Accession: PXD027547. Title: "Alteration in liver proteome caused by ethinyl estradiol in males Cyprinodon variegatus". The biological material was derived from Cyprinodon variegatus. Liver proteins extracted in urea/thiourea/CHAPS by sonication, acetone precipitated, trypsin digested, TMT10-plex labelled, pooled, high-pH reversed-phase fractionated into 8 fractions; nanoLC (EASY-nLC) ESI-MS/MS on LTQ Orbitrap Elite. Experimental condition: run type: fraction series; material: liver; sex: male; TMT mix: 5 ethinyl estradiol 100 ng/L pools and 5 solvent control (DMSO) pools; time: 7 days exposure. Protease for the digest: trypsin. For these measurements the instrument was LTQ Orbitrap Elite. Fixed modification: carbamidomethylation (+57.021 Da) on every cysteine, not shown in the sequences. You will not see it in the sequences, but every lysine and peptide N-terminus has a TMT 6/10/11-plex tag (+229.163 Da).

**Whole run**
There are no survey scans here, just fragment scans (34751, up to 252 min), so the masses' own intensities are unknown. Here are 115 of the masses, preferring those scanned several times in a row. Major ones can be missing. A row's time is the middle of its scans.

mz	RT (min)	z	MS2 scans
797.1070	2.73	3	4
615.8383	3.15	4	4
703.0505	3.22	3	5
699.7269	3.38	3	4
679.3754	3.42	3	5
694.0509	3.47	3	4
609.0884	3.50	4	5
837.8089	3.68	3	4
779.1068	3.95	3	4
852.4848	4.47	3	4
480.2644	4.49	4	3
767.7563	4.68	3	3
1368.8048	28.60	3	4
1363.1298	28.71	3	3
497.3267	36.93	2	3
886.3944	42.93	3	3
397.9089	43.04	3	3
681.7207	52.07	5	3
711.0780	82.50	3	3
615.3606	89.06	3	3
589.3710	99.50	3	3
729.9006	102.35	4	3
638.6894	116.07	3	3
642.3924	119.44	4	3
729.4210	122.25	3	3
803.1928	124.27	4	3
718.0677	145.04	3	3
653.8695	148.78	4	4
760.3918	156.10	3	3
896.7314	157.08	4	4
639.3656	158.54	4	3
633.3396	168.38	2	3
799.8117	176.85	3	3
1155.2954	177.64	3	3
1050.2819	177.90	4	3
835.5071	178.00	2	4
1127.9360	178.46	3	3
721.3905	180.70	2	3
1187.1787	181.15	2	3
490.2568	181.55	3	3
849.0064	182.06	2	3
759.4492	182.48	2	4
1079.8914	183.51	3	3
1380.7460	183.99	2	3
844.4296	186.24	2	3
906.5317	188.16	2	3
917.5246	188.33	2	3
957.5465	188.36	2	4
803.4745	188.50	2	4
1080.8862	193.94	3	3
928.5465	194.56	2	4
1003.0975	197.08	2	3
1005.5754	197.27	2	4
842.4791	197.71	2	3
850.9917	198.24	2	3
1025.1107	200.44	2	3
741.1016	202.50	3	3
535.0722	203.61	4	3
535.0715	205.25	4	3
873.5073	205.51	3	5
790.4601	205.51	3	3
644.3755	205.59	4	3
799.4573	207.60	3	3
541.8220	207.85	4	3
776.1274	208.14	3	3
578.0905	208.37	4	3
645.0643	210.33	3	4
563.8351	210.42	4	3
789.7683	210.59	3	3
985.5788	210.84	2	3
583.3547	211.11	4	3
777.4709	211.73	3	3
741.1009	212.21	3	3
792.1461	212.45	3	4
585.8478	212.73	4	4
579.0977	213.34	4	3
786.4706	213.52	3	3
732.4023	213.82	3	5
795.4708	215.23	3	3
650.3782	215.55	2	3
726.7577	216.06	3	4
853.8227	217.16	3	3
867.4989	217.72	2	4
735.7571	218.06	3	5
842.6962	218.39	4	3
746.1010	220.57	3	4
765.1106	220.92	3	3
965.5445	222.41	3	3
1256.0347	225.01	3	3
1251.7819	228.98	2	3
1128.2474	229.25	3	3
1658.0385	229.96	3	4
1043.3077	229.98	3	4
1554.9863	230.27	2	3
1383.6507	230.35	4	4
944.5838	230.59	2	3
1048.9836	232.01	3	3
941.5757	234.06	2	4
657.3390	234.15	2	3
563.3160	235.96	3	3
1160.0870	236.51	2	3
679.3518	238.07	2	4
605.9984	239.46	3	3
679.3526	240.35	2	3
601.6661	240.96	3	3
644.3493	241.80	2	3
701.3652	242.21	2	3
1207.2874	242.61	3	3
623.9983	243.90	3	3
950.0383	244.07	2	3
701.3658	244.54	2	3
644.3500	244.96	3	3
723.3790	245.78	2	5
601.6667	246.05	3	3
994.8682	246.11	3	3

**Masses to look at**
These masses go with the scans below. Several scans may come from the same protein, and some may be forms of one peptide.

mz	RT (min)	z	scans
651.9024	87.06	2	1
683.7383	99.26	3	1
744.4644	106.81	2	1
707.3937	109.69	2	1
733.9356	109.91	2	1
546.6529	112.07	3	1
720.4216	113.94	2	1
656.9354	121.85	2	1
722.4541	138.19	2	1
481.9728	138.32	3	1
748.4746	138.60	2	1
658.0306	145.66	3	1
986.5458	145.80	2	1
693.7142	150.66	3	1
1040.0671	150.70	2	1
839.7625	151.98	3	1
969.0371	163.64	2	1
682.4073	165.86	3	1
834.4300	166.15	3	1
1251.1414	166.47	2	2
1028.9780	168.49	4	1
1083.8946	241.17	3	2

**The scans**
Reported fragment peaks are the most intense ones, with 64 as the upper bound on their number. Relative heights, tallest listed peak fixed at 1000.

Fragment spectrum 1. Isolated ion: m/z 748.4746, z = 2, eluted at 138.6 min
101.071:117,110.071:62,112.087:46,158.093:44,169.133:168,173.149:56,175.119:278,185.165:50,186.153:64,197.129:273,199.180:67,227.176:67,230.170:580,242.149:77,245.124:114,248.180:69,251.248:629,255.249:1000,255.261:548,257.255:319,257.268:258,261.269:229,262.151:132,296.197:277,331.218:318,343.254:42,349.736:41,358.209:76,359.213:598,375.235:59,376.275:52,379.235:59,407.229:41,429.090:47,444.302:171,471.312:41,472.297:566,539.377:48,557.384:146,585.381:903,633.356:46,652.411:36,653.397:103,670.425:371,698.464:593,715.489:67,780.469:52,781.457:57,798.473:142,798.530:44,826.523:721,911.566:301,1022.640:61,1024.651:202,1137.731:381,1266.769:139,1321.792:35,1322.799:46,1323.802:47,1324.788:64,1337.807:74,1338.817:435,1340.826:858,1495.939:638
Explained peaks:
Imm-Q 101.071
Imm-R-NH3 112.087
y1-NH3 158.093
int PV-CO 169.133
y1 175.119
int PV 197.129
int LL-CO 199.180
int LL 227.176
tag ion 230.170
int LQ 242.149
y2-NH3 245.124
y2 262.151
int PVV 296.197
a1 331.218
y3-NH3 358.209
b1 359.213
y3 375.235
a2 444.302
b2 472.297
a3 557.384
b3 585.381
y6-H2O 652.411
y6-NH3 653.397
y6 670.425
b4 698.464
y7-H2O 780.469
y7-NH3 781.457
a5 798.530
b5 826.523
y8 911.566
b7 1022.640
y9 1024.651
y10 1137.731
p 1495.939
Match: ELLLQPVVISR
Confidence: very strong
Competing matches: none
From: Actin-related protein 2/3 complex subunit 4 (A0A3Q2DS81)

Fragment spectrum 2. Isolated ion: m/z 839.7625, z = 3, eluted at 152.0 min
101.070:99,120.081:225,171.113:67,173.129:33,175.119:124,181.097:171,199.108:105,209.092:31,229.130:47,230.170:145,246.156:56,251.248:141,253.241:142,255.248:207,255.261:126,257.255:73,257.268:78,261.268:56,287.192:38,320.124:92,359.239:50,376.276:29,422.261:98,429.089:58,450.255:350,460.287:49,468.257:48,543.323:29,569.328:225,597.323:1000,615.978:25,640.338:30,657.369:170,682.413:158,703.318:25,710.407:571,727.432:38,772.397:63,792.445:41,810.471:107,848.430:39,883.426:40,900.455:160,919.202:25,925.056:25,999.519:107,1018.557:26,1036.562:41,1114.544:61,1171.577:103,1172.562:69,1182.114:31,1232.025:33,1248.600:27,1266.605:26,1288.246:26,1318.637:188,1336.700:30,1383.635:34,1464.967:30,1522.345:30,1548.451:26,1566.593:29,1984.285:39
Explained peaks:
Imm-Q 101.070
Imm-F 120.081
int PT-CO 171.113
y1 175.119
int PT-H2O 181.097
int PT 199.108
y2-NH3 229.130
tag ion 230.170
y2 246.156
b1 287.192
int FGD 320.124
y3 359.239
a2 422.261
b2 450.255
y4 460.287
y5-CH4SO 543.323
a3 569.328
b3 597.323
y6-CH4SO 657.369
a4 682.413
b4 710.407
y7-CH4SO 772.397
y8-CH4SO 900.455
y9-CH4SO 999.519
b7-H2O 1018.557
b7 1036.562
y10-CH4SO 1114.544
y11-CH4SO 1171.577
y12-CH4SO 1318.637
Match: GYFIQPTVFGDVQDNM[Oxidation]TIAR
Confidence: strong
Competing matches: none
From: aldehyde dehydrogenase (NAD(+)) (A0A3Q2D3U8)

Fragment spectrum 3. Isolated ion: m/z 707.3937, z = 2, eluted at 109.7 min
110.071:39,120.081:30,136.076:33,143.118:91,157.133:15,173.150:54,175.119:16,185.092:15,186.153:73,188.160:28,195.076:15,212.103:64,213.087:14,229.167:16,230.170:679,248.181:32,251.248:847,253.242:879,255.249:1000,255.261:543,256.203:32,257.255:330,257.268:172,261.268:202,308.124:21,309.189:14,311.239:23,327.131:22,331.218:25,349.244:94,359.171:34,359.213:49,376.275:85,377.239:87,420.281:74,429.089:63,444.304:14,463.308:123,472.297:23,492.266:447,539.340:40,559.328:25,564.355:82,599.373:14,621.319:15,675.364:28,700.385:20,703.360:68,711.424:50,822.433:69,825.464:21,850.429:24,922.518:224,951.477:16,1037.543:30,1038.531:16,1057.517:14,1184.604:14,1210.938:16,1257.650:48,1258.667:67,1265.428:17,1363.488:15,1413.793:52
Explained peaks:
Imm-F 120.081
tag ion 230.170
a1 349.244
y1 376.275
b1 377.239
y2 463.308
b2 492.266
y3 564.355
a4 675.364
b4 703.360
y4 711.424
a5 822.433
y5 825.464
b5 850.429
y6 922.518
b6 951.477
y7 1037.543
Match: FDPNFTSK
Confidence: very strong
Competing matches: none
From: Serpin domain-containing protein (A0A3Q2DCA6)

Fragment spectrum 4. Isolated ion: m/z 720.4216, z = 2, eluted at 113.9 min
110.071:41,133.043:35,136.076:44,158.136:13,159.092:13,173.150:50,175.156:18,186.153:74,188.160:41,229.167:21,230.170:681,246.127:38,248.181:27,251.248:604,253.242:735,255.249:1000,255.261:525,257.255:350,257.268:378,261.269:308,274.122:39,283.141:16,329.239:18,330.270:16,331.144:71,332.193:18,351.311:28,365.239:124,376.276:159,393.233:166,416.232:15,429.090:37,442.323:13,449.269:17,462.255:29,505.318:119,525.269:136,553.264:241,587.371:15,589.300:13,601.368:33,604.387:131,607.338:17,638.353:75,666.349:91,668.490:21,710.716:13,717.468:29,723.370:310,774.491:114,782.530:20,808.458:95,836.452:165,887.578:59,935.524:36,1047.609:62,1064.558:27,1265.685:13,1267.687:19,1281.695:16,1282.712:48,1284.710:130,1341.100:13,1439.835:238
Explained peaks:
Imm-C(cam) 133.043
Imm-Y 136.076
tag ion 230.170
int CLG 331.144
a1 365.239
y1 376.276
b1 393.233
y2 505.318
a2 525.269
b2 553.264
y3 604.387
a3 638.353
b3 666.349
y4 717.468
b4 723.370
y5 774.491
a5 808.458
b5 836.452
y6 887.578
b6 935.524
y7 1047.609
b7 1064.558
p 1439.835
Match: YCLGIVEK
Confidence: very strong
Competing matches: none
From: Phosphomannomutase (A0A3Q2DTR4)

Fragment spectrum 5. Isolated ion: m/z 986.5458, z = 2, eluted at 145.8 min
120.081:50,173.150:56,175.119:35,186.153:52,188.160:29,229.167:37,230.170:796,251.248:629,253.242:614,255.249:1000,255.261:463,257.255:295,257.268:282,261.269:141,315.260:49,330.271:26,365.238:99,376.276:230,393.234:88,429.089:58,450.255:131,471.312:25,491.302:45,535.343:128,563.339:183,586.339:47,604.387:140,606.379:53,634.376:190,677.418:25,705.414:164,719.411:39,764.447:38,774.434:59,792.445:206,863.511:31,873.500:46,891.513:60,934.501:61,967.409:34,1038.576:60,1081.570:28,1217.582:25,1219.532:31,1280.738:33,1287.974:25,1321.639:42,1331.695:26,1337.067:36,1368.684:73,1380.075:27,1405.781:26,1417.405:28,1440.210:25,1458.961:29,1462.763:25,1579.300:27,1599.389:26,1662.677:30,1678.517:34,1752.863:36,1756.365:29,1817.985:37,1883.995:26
Explained peaks:
Imm-F 120.081
tag ion 230.170
a1 365.238
y1 376.276
b1 393.234
b2 450.255
y2 491.302
a3 535.343
b3 563.339
y3 604.387
a4 606.379
b4 634.376
a5 677.418
b5 705.414
y4 719.411
a6 764.447
b6-H2O 774.434
b6 792.445
b7-H2O 873.500
b7 891.513
y6 934.501
b8 1038.576
y7 1081.570
Match: YGLAASVFTNDIDK
Confidence: very strong
Competing matches: none
From: aldehyde dehydrogenase (NAD(+)) (A0A3Q2D3U8)

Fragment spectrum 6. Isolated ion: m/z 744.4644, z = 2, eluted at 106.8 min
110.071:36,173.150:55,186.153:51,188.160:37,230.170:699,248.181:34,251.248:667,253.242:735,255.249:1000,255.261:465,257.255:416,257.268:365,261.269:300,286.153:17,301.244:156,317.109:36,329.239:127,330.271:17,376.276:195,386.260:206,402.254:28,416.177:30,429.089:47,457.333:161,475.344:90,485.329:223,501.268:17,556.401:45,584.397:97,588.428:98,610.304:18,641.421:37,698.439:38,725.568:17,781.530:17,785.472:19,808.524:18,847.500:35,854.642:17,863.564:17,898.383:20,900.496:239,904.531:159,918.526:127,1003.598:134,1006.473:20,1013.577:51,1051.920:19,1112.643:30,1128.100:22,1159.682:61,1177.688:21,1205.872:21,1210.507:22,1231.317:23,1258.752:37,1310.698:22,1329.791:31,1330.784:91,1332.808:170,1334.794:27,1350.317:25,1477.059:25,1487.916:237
Explained peaks:
tag ion 230.170
a1 301.244
int GGSD 317.109
b1 329.239
y1 376.276
b2 386.260
a3 457.333
y2 475.344
b3 485.329
a4 556.401
b4 584.397
y3 588.428
b5 641.421
b6 698.439
b7 785.472
b8 900.496
y7 904.531
y8 1003.598
b9 1013.577
b10 1112.643
y10 1159.682
p 1487.916
Match: VGVVGGSDLVK
Confidence: very strong
Competing matches: none
From: Phosphomannomutase (A0A3Q2DTR4)

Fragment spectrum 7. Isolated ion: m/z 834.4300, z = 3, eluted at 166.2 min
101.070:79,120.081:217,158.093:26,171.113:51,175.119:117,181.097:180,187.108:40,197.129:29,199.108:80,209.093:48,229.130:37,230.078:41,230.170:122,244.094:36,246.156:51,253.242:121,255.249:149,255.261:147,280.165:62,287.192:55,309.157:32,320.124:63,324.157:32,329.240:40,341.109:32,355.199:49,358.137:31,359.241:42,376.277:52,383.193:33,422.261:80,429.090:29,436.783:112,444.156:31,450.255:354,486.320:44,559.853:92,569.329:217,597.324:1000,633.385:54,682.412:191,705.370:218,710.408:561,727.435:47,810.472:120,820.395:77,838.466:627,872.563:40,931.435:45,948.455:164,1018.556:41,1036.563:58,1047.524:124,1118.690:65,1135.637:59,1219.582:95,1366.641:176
Compared with scan 2, this peptide measures about 16.00 Da lighter. The peaks in common include scan 2's b1, b2, b3, b4, b7, y1, y2 and y3.
Explained peaks:
Imm-Q 101.070
Imm-F 120.081
y1-NH3 158.093
int PT-CO 171.113
y1 175.119
int PT-H2O 181.097
int PT 199.108
y2-NH3 229.130
int DN 230.078
tag ion 230.170
int QD 244.094
y2 246.156
b1 287.192
int FGD 320.124
int QDN 358.137
y3 359.241
a2 422.261
b2 450.255
a3 569.329
b3 597.324
a4 682.412
y6 705.370
b4 710.408
a5 810.472
y7 820.395
b5 838.466
y8-NH3 931.435
y8 948.455
b7-H2O 1018.556
b7 1036.563
y9 1047.524
b8 1135.637
y11 1219.582
y12 1366.641
Match: GYFIQPTVFGDVQDNMTIAR
Confidence: very strong
Competing matches: none
From: aldehyde dehydrogenase (NAD(+)) (A0A3Q2D3U8)

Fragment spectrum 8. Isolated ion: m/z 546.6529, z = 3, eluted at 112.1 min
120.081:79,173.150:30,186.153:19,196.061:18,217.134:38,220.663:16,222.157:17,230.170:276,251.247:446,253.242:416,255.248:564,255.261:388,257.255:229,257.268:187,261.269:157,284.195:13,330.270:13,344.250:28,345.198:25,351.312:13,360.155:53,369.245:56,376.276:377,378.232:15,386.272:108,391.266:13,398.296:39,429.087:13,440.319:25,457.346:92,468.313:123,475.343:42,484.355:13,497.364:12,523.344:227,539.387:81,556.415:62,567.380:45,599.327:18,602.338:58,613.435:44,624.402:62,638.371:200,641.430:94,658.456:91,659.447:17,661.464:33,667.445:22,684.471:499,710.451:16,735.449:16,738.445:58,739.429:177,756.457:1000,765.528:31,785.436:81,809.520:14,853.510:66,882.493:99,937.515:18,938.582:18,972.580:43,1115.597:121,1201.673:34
Explained peaks:
Imm-F 120.081
tag ion 230.170
b3-NH3 2+ 284.195
int DPF 360.155
y1 376.276
b1 386.272
a2 457.346
b2-NH3 468.313
y2 523.344
a3 556.415
b3-NH3 567.380
a4 613.435
b4-NH3 624.402
y3 638.371
b4 641.430
b5-H2O 738.445
b5-NH3 739.429
b5 756.457
y4 785.436
b6 853.510
y5 882.493
b8 1115.597
Match: RVVGDPFDFK
Confidence: very strong
Competing matches: none
From: aldehyde dehydrogenase (NAD(+)) (A0A3Q2D3U8)

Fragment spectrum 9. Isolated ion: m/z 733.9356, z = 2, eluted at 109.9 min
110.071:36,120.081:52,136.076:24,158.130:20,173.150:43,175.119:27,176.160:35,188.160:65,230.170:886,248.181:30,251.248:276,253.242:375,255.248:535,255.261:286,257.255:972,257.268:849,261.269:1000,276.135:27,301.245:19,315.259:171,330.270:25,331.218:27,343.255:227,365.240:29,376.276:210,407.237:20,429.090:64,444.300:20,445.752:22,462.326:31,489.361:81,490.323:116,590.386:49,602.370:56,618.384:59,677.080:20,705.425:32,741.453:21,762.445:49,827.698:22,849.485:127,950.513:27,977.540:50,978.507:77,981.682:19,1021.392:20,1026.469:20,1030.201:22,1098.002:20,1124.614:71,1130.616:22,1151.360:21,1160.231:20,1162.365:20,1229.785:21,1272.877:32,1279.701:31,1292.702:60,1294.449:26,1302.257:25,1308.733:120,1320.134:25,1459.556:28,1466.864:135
Explained peaks:
Imm-F 120.081
tag ion 230.170
a1 315.259
b1 343.255
y1 376.276
a2 462.326
y2 489.361
b2 490.323
a3 590.386
b3 618.384
b4 705.425
b5 762.445
y6 849.485
a7 950.513
y7 977.540
b7 978.507
y8 1124.614
p 1466.864
Match: LFQSGSELK
Confidence: very strong
Competing matches: none
From: Vitellogenin 3, phosvitinless (A0A3Q2CDP0)

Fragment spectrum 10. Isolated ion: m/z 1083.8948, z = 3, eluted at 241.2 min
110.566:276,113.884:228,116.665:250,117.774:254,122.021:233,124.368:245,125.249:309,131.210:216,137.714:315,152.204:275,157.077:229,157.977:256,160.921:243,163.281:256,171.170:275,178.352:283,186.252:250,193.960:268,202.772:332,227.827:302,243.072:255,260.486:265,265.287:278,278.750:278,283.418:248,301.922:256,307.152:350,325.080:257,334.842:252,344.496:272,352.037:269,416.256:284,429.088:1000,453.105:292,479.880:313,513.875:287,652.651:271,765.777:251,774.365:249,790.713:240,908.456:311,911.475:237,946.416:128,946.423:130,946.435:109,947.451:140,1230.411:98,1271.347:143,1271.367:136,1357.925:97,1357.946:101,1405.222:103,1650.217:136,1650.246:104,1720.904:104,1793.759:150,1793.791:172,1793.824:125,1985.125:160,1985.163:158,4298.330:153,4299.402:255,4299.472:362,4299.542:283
Explained peaks: -
Match: no reliable match

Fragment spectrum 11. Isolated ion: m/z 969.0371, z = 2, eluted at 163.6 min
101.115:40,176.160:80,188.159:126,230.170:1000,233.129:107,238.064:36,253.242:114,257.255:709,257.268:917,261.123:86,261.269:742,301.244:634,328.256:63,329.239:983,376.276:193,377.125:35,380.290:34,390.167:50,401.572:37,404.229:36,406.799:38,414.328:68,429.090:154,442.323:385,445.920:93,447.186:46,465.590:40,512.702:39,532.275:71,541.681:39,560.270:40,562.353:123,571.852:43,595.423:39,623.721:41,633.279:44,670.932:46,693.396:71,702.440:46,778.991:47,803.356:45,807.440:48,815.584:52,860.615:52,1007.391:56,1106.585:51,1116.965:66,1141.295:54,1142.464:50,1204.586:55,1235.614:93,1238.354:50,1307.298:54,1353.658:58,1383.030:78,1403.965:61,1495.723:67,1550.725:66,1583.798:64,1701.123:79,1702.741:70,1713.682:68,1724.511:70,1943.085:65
Explained peaks:
tag ion 230.170
a1 301.244
b1 329.239
y1 376.276
int PYE 390.167
a2 414.328
b2 442.323
int PYEG 447.186
int PYEGL 560.270
y2 562.353
y3 693.396
b4 702.440
y4 807.440
y7 1106.585
Match: VIPYEGLENMWK
Confidence: strong
Competing matches: none
From: Vitellogenin 3, phosvitinless (A0A3Q2CDP0)

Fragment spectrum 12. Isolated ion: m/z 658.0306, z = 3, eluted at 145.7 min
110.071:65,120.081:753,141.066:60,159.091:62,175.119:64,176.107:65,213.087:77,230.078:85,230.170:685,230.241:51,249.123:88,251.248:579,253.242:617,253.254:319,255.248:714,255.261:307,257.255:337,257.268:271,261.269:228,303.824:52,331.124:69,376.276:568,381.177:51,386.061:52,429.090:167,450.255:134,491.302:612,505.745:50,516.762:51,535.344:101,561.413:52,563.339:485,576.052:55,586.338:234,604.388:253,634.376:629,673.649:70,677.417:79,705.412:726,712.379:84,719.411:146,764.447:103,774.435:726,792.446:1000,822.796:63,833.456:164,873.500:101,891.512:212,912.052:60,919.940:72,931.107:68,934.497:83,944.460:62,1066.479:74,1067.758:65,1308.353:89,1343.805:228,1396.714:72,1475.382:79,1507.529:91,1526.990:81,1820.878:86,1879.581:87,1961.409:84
The same neutral mass as scan 5, at another charge and at about the same time. The peaks in common include scan 5's b5, b6, b7, y1, y2, y3, y4 and y6.
Explained peaks:
Imm-F 120.081
int ND 230.078
tag ion 230.170
int FT 249.123
int TND 331.124
y1 376.276
b2 450.255
y2 491.302
a3 535.344
b3 563.339
y3 604.388
b4 634.376
a5 677.417
b5 705.412
y4 719.411
a6 764.447
b6-H2O 774.435
b6 792.446
y5 833.456
b7-H2O 873.500
b7 891.512
y6 934.497
Match: YGLAASVFTNDIDK
Confidence: very strong
Competing matches: none
From: aldehyde dehydrogenase (NAD(+)) (A0A3Q2D3U8)

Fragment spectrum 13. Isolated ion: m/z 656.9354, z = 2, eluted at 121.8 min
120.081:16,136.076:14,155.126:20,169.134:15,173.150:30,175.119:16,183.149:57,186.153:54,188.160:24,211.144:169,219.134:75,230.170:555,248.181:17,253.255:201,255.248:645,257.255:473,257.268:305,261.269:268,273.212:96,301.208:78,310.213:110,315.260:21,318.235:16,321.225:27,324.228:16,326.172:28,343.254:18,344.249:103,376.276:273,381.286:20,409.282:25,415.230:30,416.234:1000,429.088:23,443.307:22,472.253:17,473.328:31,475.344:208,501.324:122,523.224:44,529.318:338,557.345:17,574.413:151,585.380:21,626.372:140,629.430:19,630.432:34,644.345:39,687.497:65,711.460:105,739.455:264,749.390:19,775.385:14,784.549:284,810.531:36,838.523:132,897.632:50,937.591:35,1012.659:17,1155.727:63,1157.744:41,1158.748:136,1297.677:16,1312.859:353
Explained peaks:
int LP-CO 183.149
int LP 211.144
tag ion 230.170
a1 273.212
b1 301.208
int PLV 310.213
int LPL 324.228
int DLP 326.172
y4 2+ 344.249
y1 376.276
int PLVV 409.282
b2 416.234
y2 475.344
a3 501.324
b3 529.318
y3 574.413
b4 626.372
y4 687.497
a5 711.460
b5 739.455
y5 784.549
a6 810.531
b6 838.523
y6 897.632
b7 937.591
y7 1012.659
p 1312.859
Match: ADLPLVVK
Confidence: very strong
Competing matches: none
From: aldehyde dehydrogenase (NAD(+)) (A0A3Q2D3U8)

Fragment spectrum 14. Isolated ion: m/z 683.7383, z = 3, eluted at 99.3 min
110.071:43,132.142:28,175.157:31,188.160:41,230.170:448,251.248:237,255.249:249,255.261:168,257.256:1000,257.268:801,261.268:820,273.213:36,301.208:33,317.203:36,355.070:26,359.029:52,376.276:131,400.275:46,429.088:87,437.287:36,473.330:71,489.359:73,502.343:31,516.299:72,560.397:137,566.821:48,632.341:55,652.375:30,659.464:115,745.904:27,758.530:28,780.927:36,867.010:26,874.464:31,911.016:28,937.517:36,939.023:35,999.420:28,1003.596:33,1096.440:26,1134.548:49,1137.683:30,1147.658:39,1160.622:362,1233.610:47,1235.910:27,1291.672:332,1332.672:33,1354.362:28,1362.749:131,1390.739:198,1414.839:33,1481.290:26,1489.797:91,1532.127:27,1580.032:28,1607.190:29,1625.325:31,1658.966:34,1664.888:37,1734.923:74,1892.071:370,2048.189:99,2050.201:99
Explained peaks:
tag ion 230.170
b1 317.203
y1 376.276
y2 489.359
b5 2+ 516.299
y3 560.397
y4 659.464
y5 758.530
b10 2+ 780.927
y11 2+ 867.010
y8 1147.658
b6 1160.622
b7 1291.672
a8 1362.749
b8 1390.739
b9 1489.797
Match: SNNKEEMVVALK
Confidence: very strong
Competing matches: none
From: Vitellogenin 3, phosvitinless (A0A3Q2CDP0)

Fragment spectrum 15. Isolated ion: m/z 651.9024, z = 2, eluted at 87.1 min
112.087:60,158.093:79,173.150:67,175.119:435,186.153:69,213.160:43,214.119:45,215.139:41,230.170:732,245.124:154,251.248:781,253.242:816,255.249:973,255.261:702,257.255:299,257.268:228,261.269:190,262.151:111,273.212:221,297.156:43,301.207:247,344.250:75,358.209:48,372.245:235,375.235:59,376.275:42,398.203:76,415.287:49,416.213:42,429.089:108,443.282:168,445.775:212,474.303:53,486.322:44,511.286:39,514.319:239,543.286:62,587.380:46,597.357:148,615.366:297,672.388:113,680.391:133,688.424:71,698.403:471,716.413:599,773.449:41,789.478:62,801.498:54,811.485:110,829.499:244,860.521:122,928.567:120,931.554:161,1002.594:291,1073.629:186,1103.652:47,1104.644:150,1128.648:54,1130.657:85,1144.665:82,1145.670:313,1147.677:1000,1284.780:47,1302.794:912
Explained peaks:
Imm-R-NH3 112.087
y1-NH3 158.093
y1 175.119
int AAA 214.119
tag ion 230.170
y2-NH3 245.124
y2 262.151
a1 273.212
b1 301.207
a2 344.250
y3-NH3 358.209
b2 372.245
y3 375.235
a3 415.287
b3 443.282
y4 474.303
a4 486.322
b4 514.319
b5-H2O 597.357
b5 615.366
a6 688.424
b6-H2O 698.403
b6 716.413
y7 789.478
a7 801.498
b7-H2O 811.485
b7 829.499
y8 860.521
b8 928.567
y9 931.554
y10 1002.594
p 1302.794
Match: AAAATTIVISR
Confidence: very strong
Competing matches: none
From: Serpin domain-containing protein (A0A3Q2DCA6)

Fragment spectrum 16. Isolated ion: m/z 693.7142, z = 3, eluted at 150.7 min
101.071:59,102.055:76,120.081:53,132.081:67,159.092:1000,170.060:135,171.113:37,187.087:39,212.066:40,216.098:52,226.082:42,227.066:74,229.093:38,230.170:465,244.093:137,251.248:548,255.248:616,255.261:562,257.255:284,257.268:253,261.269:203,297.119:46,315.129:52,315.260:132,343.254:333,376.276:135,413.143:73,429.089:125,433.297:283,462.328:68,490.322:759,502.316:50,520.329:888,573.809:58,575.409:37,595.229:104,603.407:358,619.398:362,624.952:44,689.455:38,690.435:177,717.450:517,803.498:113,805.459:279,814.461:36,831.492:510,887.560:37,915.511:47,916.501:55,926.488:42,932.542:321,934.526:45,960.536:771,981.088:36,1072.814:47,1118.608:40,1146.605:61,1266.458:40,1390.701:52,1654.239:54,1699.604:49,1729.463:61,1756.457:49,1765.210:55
Explained peaks:
Imm-Q 101.071
Imm-E 102.055
Imm-F 120.081
Imm-W 159.092
int AV 171.113
int NE-CO 216.098
int NE-H2O 226.082
int NN 229.093
tag ion 230.170
int NE 244.093
int QDA 315.129
a1 315.260
b1 343.254
y1 376.276
y2 433.297
a2 462.328
b2 490.322
y3-H2O 502.316
y3 520.329
a3 575.409
b3 603.407
y4 619.398
a4 689.455
y5 690.435
b4 717.450
a5 803.498
y6 805.459
b5-NH3 814.461
b5 831.492
y7-H2O 915.511
y7-NH3 916.501
a6 932.542
b6 960.536
b7 1146.605
Match: LFINNEWQDAVSGK
Confidence: very strong
Competing matches: none
From: aldehyde dehydrogenase (NAD(+)) (A0A3Q2D3U8)

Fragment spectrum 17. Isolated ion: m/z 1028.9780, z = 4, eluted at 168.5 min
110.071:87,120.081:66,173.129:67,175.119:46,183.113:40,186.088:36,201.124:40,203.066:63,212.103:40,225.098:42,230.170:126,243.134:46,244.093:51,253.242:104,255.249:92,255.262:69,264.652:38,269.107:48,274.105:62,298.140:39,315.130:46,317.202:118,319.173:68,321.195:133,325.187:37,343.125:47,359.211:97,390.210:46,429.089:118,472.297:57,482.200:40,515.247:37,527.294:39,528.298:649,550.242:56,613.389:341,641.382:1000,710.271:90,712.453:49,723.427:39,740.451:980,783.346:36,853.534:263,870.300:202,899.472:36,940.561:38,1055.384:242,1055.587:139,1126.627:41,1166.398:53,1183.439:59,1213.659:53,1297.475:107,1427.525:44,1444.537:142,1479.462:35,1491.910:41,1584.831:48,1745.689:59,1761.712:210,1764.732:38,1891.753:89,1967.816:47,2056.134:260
Explained peaks:
Imm-H 110.071
Imm-F 120.081
int LS-CO 173.129
y1 175.119
int LS-H2O 183.113
int NA 186.088
int LS 201.124
int SD 203.066
int PN 212.103
int SH 225.098
tag ion 230.170
int LE 243.134
int EN 244.093
int HM 269.107
int SDA 274.105
int ENA 315.130
b1 317.202
y3 319.173
int PNI 325.187
y4 390.210
int EQSH 482.200
b3 528.298
y5 550.242
a4 613.389
b4 641.382
y6 710.271
a5 712.453
b5-NH3 723.427
b5 740.451
b6 853.534
y7 870.300
b7 940.561
y9 1055.384
b8 1055.587
b9 1126.627
y10-NH3 1166.398
y10 1183.439
b10 1213.659
y11 1297.475
y12-NH3 1427.525
y12 1444.537
y15 1761.712
Match: SPNIVLSDASLENAVEQSHMGLFFNQGQCCCAGSR
Confidence: very strong
Competing matches: none
From: aldehyde dehydrogenase (NAD(+)) (A0A3Q2D3U8)

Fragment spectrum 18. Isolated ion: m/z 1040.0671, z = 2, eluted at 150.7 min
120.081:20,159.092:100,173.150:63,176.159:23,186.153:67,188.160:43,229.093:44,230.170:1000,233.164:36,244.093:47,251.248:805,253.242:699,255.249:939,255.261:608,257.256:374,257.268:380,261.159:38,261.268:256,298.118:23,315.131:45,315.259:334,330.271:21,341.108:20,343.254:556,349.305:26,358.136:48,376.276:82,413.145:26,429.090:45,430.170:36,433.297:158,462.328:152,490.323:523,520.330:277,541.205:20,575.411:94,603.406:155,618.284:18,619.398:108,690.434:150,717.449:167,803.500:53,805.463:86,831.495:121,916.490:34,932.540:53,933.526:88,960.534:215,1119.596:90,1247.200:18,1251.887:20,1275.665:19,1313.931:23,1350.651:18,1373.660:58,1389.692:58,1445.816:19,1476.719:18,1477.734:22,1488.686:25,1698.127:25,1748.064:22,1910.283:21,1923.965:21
Same neutral mass as scan 16, at another charge and at about the same time. The peaks in common include scan 16's b5, b6, y1, y2, y3, y4, y5 and y6.
Explained peaks:
Imm-F 120.081
Imm-W 159.092
tag ion 230.170
int QDA 315.131
a1 315.259
b1 343.254
int NNE 358.136
y1 376.276
int NEW 430.170
y2 433.297
a2 462.328
b2 490.323
y3 520.330
a3 575.411
b3 603.406
y4 619.398
y5 690.434
b4 717.449
a5 803.500
y6 805.463
b5 831.495
y7-NH3 916.490
a6 932.540
y7 933.526
b6 960.534
y8 1119.596
b9 1389.692
y11 1476.719
y11 iso1 1477.734
Match: LFINNEWQDAVSGK
Confidence: very strong
Competing matches: none
From: aldehyde dehydrogenase (NAD(+)) (A0A3Q2D3U8)

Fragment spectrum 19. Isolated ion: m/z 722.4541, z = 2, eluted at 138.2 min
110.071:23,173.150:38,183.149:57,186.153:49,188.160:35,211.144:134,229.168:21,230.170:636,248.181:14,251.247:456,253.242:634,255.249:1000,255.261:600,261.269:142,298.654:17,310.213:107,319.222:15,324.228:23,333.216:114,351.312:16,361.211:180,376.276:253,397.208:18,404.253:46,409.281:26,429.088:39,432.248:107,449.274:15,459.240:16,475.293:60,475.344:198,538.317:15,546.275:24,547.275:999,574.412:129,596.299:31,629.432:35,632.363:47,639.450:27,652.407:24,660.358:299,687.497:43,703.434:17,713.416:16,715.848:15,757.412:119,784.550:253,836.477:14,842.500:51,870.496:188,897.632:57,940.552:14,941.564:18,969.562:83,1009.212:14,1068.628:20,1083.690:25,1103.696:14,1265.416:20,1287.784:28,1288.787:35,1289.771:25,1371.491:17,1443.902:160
Compared with scan 13, the neutral mass is about 131.04 Da heavier. The peaks in common include scan 13's y1, y2, y3, y4, y5 and y6. Shifted by that mass: scan 13's b1 to 432.248 (b2 here), b2 to 547.275 (b3 here), b3 to 660.358 (b4 here), b4 to 757.412 (b5 here), b5 to 870.496 (b6 here).
Explained peaks:
tag ion 230.170
int PLV 310.213
int LPL 324.228
a1 333.216
b1 361.211
y1 376.276
int ADLP 397.208
a2 404.253
int PLVV 409.281
b2 432.248
y2 475.344
b3 547.275
y3 574.412
a4 632.363
b4 660.358
y4 687.497
b5 757.412
y5 784.550
a6 842.500
b6 870.496
y6 897.632
a7 941.564
b7 969.562
b8 1068.628
y8 1083.690
p 1443.902
Match: MADLPLVVK
Confidence: very strong
Competing matches: none
From: aldehyde dehydrogenase (NAD(+)) (A0A3Q2D3U8)

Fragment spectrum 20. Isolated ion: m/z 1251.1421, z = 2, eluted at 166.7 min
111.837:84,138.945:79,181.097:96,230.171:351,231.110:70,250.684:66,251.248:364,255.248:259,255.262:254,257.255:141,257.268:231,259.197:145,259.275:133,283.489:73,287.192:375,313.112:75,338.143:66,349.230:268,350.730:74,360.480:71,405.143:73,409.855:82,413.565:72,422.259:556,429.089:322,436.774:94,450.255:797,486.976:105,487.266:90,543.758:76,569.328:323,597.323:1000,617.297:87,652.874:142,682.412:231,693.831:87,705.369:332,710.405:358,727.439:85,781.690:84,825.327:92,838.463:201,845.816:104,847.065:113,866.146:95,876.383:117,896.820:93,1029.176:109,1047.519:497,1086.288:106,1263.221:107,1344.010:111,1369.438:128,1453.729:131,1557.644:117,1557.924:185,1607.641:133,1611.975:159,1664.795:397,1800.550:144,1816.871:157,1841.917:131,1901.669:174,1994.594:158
Same neutral mass as scan 7, at another charge. Shared peaks include that scan's b1, b2, b3, b4, b5, y6 and y9.
Explained peaks:
tag ion 230.171
a1 259.197
b1 287.192
a2 422.259
b2 450.255
a3 569.328
b3 597.323
a4 682.412
y6 705.369
b4 710.405
b5 838.463
y9 1047.519
Match: GYFIQPTVFGDVQDNMTIAR
Confidence: strong
Competing matches: none
From: aldehyde dehydrogenase (NAD(+)) (A0A3Q2D3U8)

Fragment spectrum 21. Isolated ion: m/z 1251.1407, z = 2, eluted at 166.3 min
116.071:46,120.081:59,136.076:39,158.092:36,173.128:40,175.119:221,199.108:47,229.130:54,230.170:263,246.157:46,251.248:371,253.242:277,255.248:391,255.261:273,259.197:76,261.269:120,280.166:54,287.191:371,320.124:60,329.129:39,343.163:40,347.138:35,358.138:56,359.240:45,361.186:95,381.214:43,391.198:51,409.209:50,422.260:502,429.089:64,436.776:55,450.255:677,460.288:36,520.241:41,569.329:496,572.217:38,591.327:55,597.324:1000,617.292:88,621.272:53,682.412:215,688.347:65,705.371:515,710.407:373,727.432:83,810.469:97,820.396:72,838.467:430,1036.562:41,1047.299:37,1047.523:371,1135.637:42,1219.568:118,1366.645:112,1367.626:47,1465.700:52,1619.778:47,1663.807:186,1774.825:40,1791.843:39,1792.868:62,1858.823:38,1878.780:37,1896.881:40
Same neutral mass as scan 7, at another charge and at about the same time. Shared peaks include that scan's y1, y2, y3, y6, y7, y9, y11 and y12.
Explained peaks:
Imm-F 120.081
Imm-Y 136.076
y1-NH3 158.092
y1 175.119
int PT 199.108
y2-NH3 229.130
tag ion 230.170
y2 246.157
a1 259.197
b1 287.191
int FGD 320.124
int NMT-H2O 329.129
int DVQ 343.163
int NMT 347.138
int QDN 358.138
y3 359.240
a2 422.260
b2 450.255
y4 460.288
a3 569.329
y5 591.327
b3 597.324
int PTVFGD 617.292
a4 682.412
y6-NH3 688.347
y6 705.371
b4 710.407
a5 810.469
y7 820.396
b5 838.467
b7 1036.562
y9 1047.523
b8 1135.637
y11 1219.568
y12 1366.645
y13 1465.700
y15 1663.807
y16-NH3 1774.825
Match: GYFIQPTVFGDVQDNMTIAR
Confidence: very strong
Competing matches: none
From: aldehyde dehydrogenase (NAD(+)) (A0A3Q2D3U8)

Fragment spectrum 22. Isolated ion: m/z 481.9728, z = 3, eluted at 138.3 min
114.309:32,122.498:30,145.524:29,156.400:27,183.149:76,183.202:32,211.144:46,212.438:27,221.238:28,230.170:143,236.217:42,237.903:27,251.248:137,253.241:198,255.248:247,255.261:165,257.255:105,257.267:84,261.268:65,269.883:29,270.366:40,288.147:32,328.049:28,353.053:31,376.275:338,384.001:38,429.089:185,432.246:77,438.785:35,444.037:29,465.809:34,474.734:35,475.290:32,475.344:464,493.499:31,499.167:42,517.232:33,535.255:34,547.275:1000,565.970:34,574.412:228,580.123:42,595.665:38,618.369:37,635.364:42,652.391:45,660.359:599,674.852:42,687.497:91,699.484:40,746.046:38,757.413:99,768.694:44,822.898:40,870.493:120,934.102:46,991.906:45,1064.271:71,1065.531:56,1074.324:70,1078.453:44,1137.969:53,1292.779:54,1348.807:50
The same neutral mass as scan 19, at another charge and at about the same time. The peaks in common include that scan's b3, b4, b5, b6, y1, y2, y3 and y4.
Explained peaks:
int LP-CO 183.149
int LP 211.144
tag ion 230.170
y1 376.275
b2 432.246
y2 475.344
b3 547.275
y3 574.412
b4 660.359
y4 687.497
b5 757.413
b6 870.493
Match: MADLPLVVK
Confidence: very strong
Competing matches: none
From: aldehyde dehydrogenase (NAD(+)) (A0A3Q2D3U8)

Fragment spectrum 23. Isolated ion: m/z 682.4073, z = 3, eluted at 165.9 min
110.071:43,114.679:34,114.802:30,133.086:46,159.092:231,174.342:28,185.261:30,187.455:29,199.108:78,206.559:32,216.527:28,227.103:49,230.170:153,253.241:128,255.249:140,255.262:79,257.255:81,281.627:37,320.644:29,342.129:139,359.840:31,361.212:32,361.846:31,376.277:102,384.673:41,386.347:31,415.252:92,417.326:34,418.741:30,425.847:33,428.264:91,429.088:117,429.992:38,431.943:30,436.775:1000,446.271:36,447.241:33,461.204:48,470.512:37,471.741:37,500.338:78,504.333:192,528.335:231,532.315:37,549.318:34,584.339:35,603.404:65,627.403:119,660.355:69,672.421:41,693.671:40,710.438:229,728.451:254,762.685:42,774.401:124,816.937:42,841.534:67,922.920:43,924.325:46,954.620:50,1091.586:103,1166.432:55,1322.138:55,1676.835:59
Explained peaks:
tag ion 230.170
int PED 342.129
y1 376.277
b2 415.252
a3 500.338
y2 504.333
b3 528.335
y3 603.404
b4 627.403
b5-H2O 710.438
b5 728.451
b6 841.534
b7 954.620
y7 1091.586
Match: ANIVTLLPEDFVQK
Confidence: very strong
Competing matches: none
From: Hydroxysteroid (17-beta) dehydrogenase 3 (A0A3Q2CVR6)

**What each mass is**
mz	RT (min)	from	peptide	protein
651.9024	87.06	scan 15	AAAATTIVISR	Serpin domain-containing protein (A0A3Q2DCA6)
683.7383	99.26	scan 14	SNNKEEMVVALK	Vitellogenin 3, phosvitinless (A0A3Q2CDP0)
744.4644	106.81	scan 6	VGVVGGSDLVK	Phosphomannomutase (A0A3Q2DTR4)
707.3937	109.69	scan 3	FDPNFTSK	Serpin domain-containing protein (A0A3Q2DCA6)
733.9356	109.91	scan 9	LFQSGSELK	Vitellogenin 3, phosvitinless (A0A3Q2CDP0)
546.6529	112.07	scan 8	RVVGDPFDFK	aldehyde dehydrogenase (NAD(+)) (A0A3Q2D3U8)
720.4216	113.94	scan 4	YCLGIVEK	Phosphomannomutase (A0A3Q2DTR4)
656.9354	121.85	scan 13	ADLPLVVK	aldehyde dehydrogenase (NAD(+)) (A0A3Q2D3U8)
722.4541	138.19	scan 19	MADLPLVVK	aldehyde dehydrogenase (NAD(+)) (A0A3Q2D3U8)
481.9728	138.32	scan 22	MADLPLVVK	aldehyde dehydrogenase (NAD(+)) (A0A3Q2D3U8)
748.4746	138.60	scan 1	ELLLQPVVISR	Actin-related protein 2/3 complex subunit 4 (A0A3Q2DS81)
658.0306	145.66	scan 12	YGLAASVFTNDIDK	aldehyde dehydrogenase (NAD(+)) (A0A3Q2D3U8)
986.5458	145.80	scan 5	YGLAASVFTNDIDK	aldehyde dehydrogenase (NAD(+)) (A0A3Q2D3U8)
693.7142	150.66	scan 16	LFINNEWQDAVSGK	aldehyde dehydrogenase (NAD(+)) (A0A3Q2D3U8)
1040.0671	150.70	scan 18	LFINNEWQDAVSGK	aldehyde dehydrogenase (NAD(+)) (A0A3Q2D3U8)
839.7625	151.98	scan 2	GYFIQPTVFGDVQDNM[Oxidation]TIAR	aldehyde dehydrogenase (NAD(+)) (A0A3Q2D3U8)
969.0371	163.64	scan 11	VIPYEGLENMWK	Vitellogenin 3, phosvitinless (A0A3Q2CDP0)
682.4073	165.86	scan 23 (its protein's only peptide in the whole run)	ANIVTLLPEDFVQK	Hydroxysteroid (17-beta) dehydrogenase 3 (A0A3Q2CVR6) (rests on one peptide)
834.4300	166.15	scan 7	GYFIQPTVFGDVQDNMTIAR	aldehyde dehydrogenase (NAD(+)) (A0A3Q2D3U8)
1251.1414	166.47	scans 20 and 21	GYFIQPTVFGDVQDNMTIAR	aldehyde dehydrogenase (NAD(+)) (A0A3Q2D3U8)
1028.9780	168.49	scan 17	SPNIVLSDASLENAVEQSHMGLFFNQGQCCCAGSR	aldehyde dehydrogenase (NAD(+)) (A0A3Q2D3U8)
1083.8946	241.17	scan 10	not assigned	-

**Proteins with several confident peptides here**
- Scans 2, 5, 7, 8, 12, 13, 16, 17, 18, 19, 20, 21 and 22: 7 peptides of aldehyde dehydrogenase (NAD(+)) (A0A3Q2D3U8). These scans cover residues 39-52, 136-144, 290-324, 346-355, 395-414 and 442-455 of its 517 residues.
- Scans 3 and 15: 2 peptides of Serpin domain-containing protein (A0A3Q2DCA6). These scans cover residues 252-259 and 400-410 of its 478 residues.
- Scans 4 and 6: 2 peptides of Phosphomannomutase (A0A3Q2DTR4). These scans cover residues 44-54 and 194-201 of its 250 residues.
- Scans 9, 11 and 14: 3 peptides of Vitellogenin 3, phosvitinless (A0A3Q2CDP0). These scans cover residues 336-347, 465-476 and 854-862 of its 1236 residues.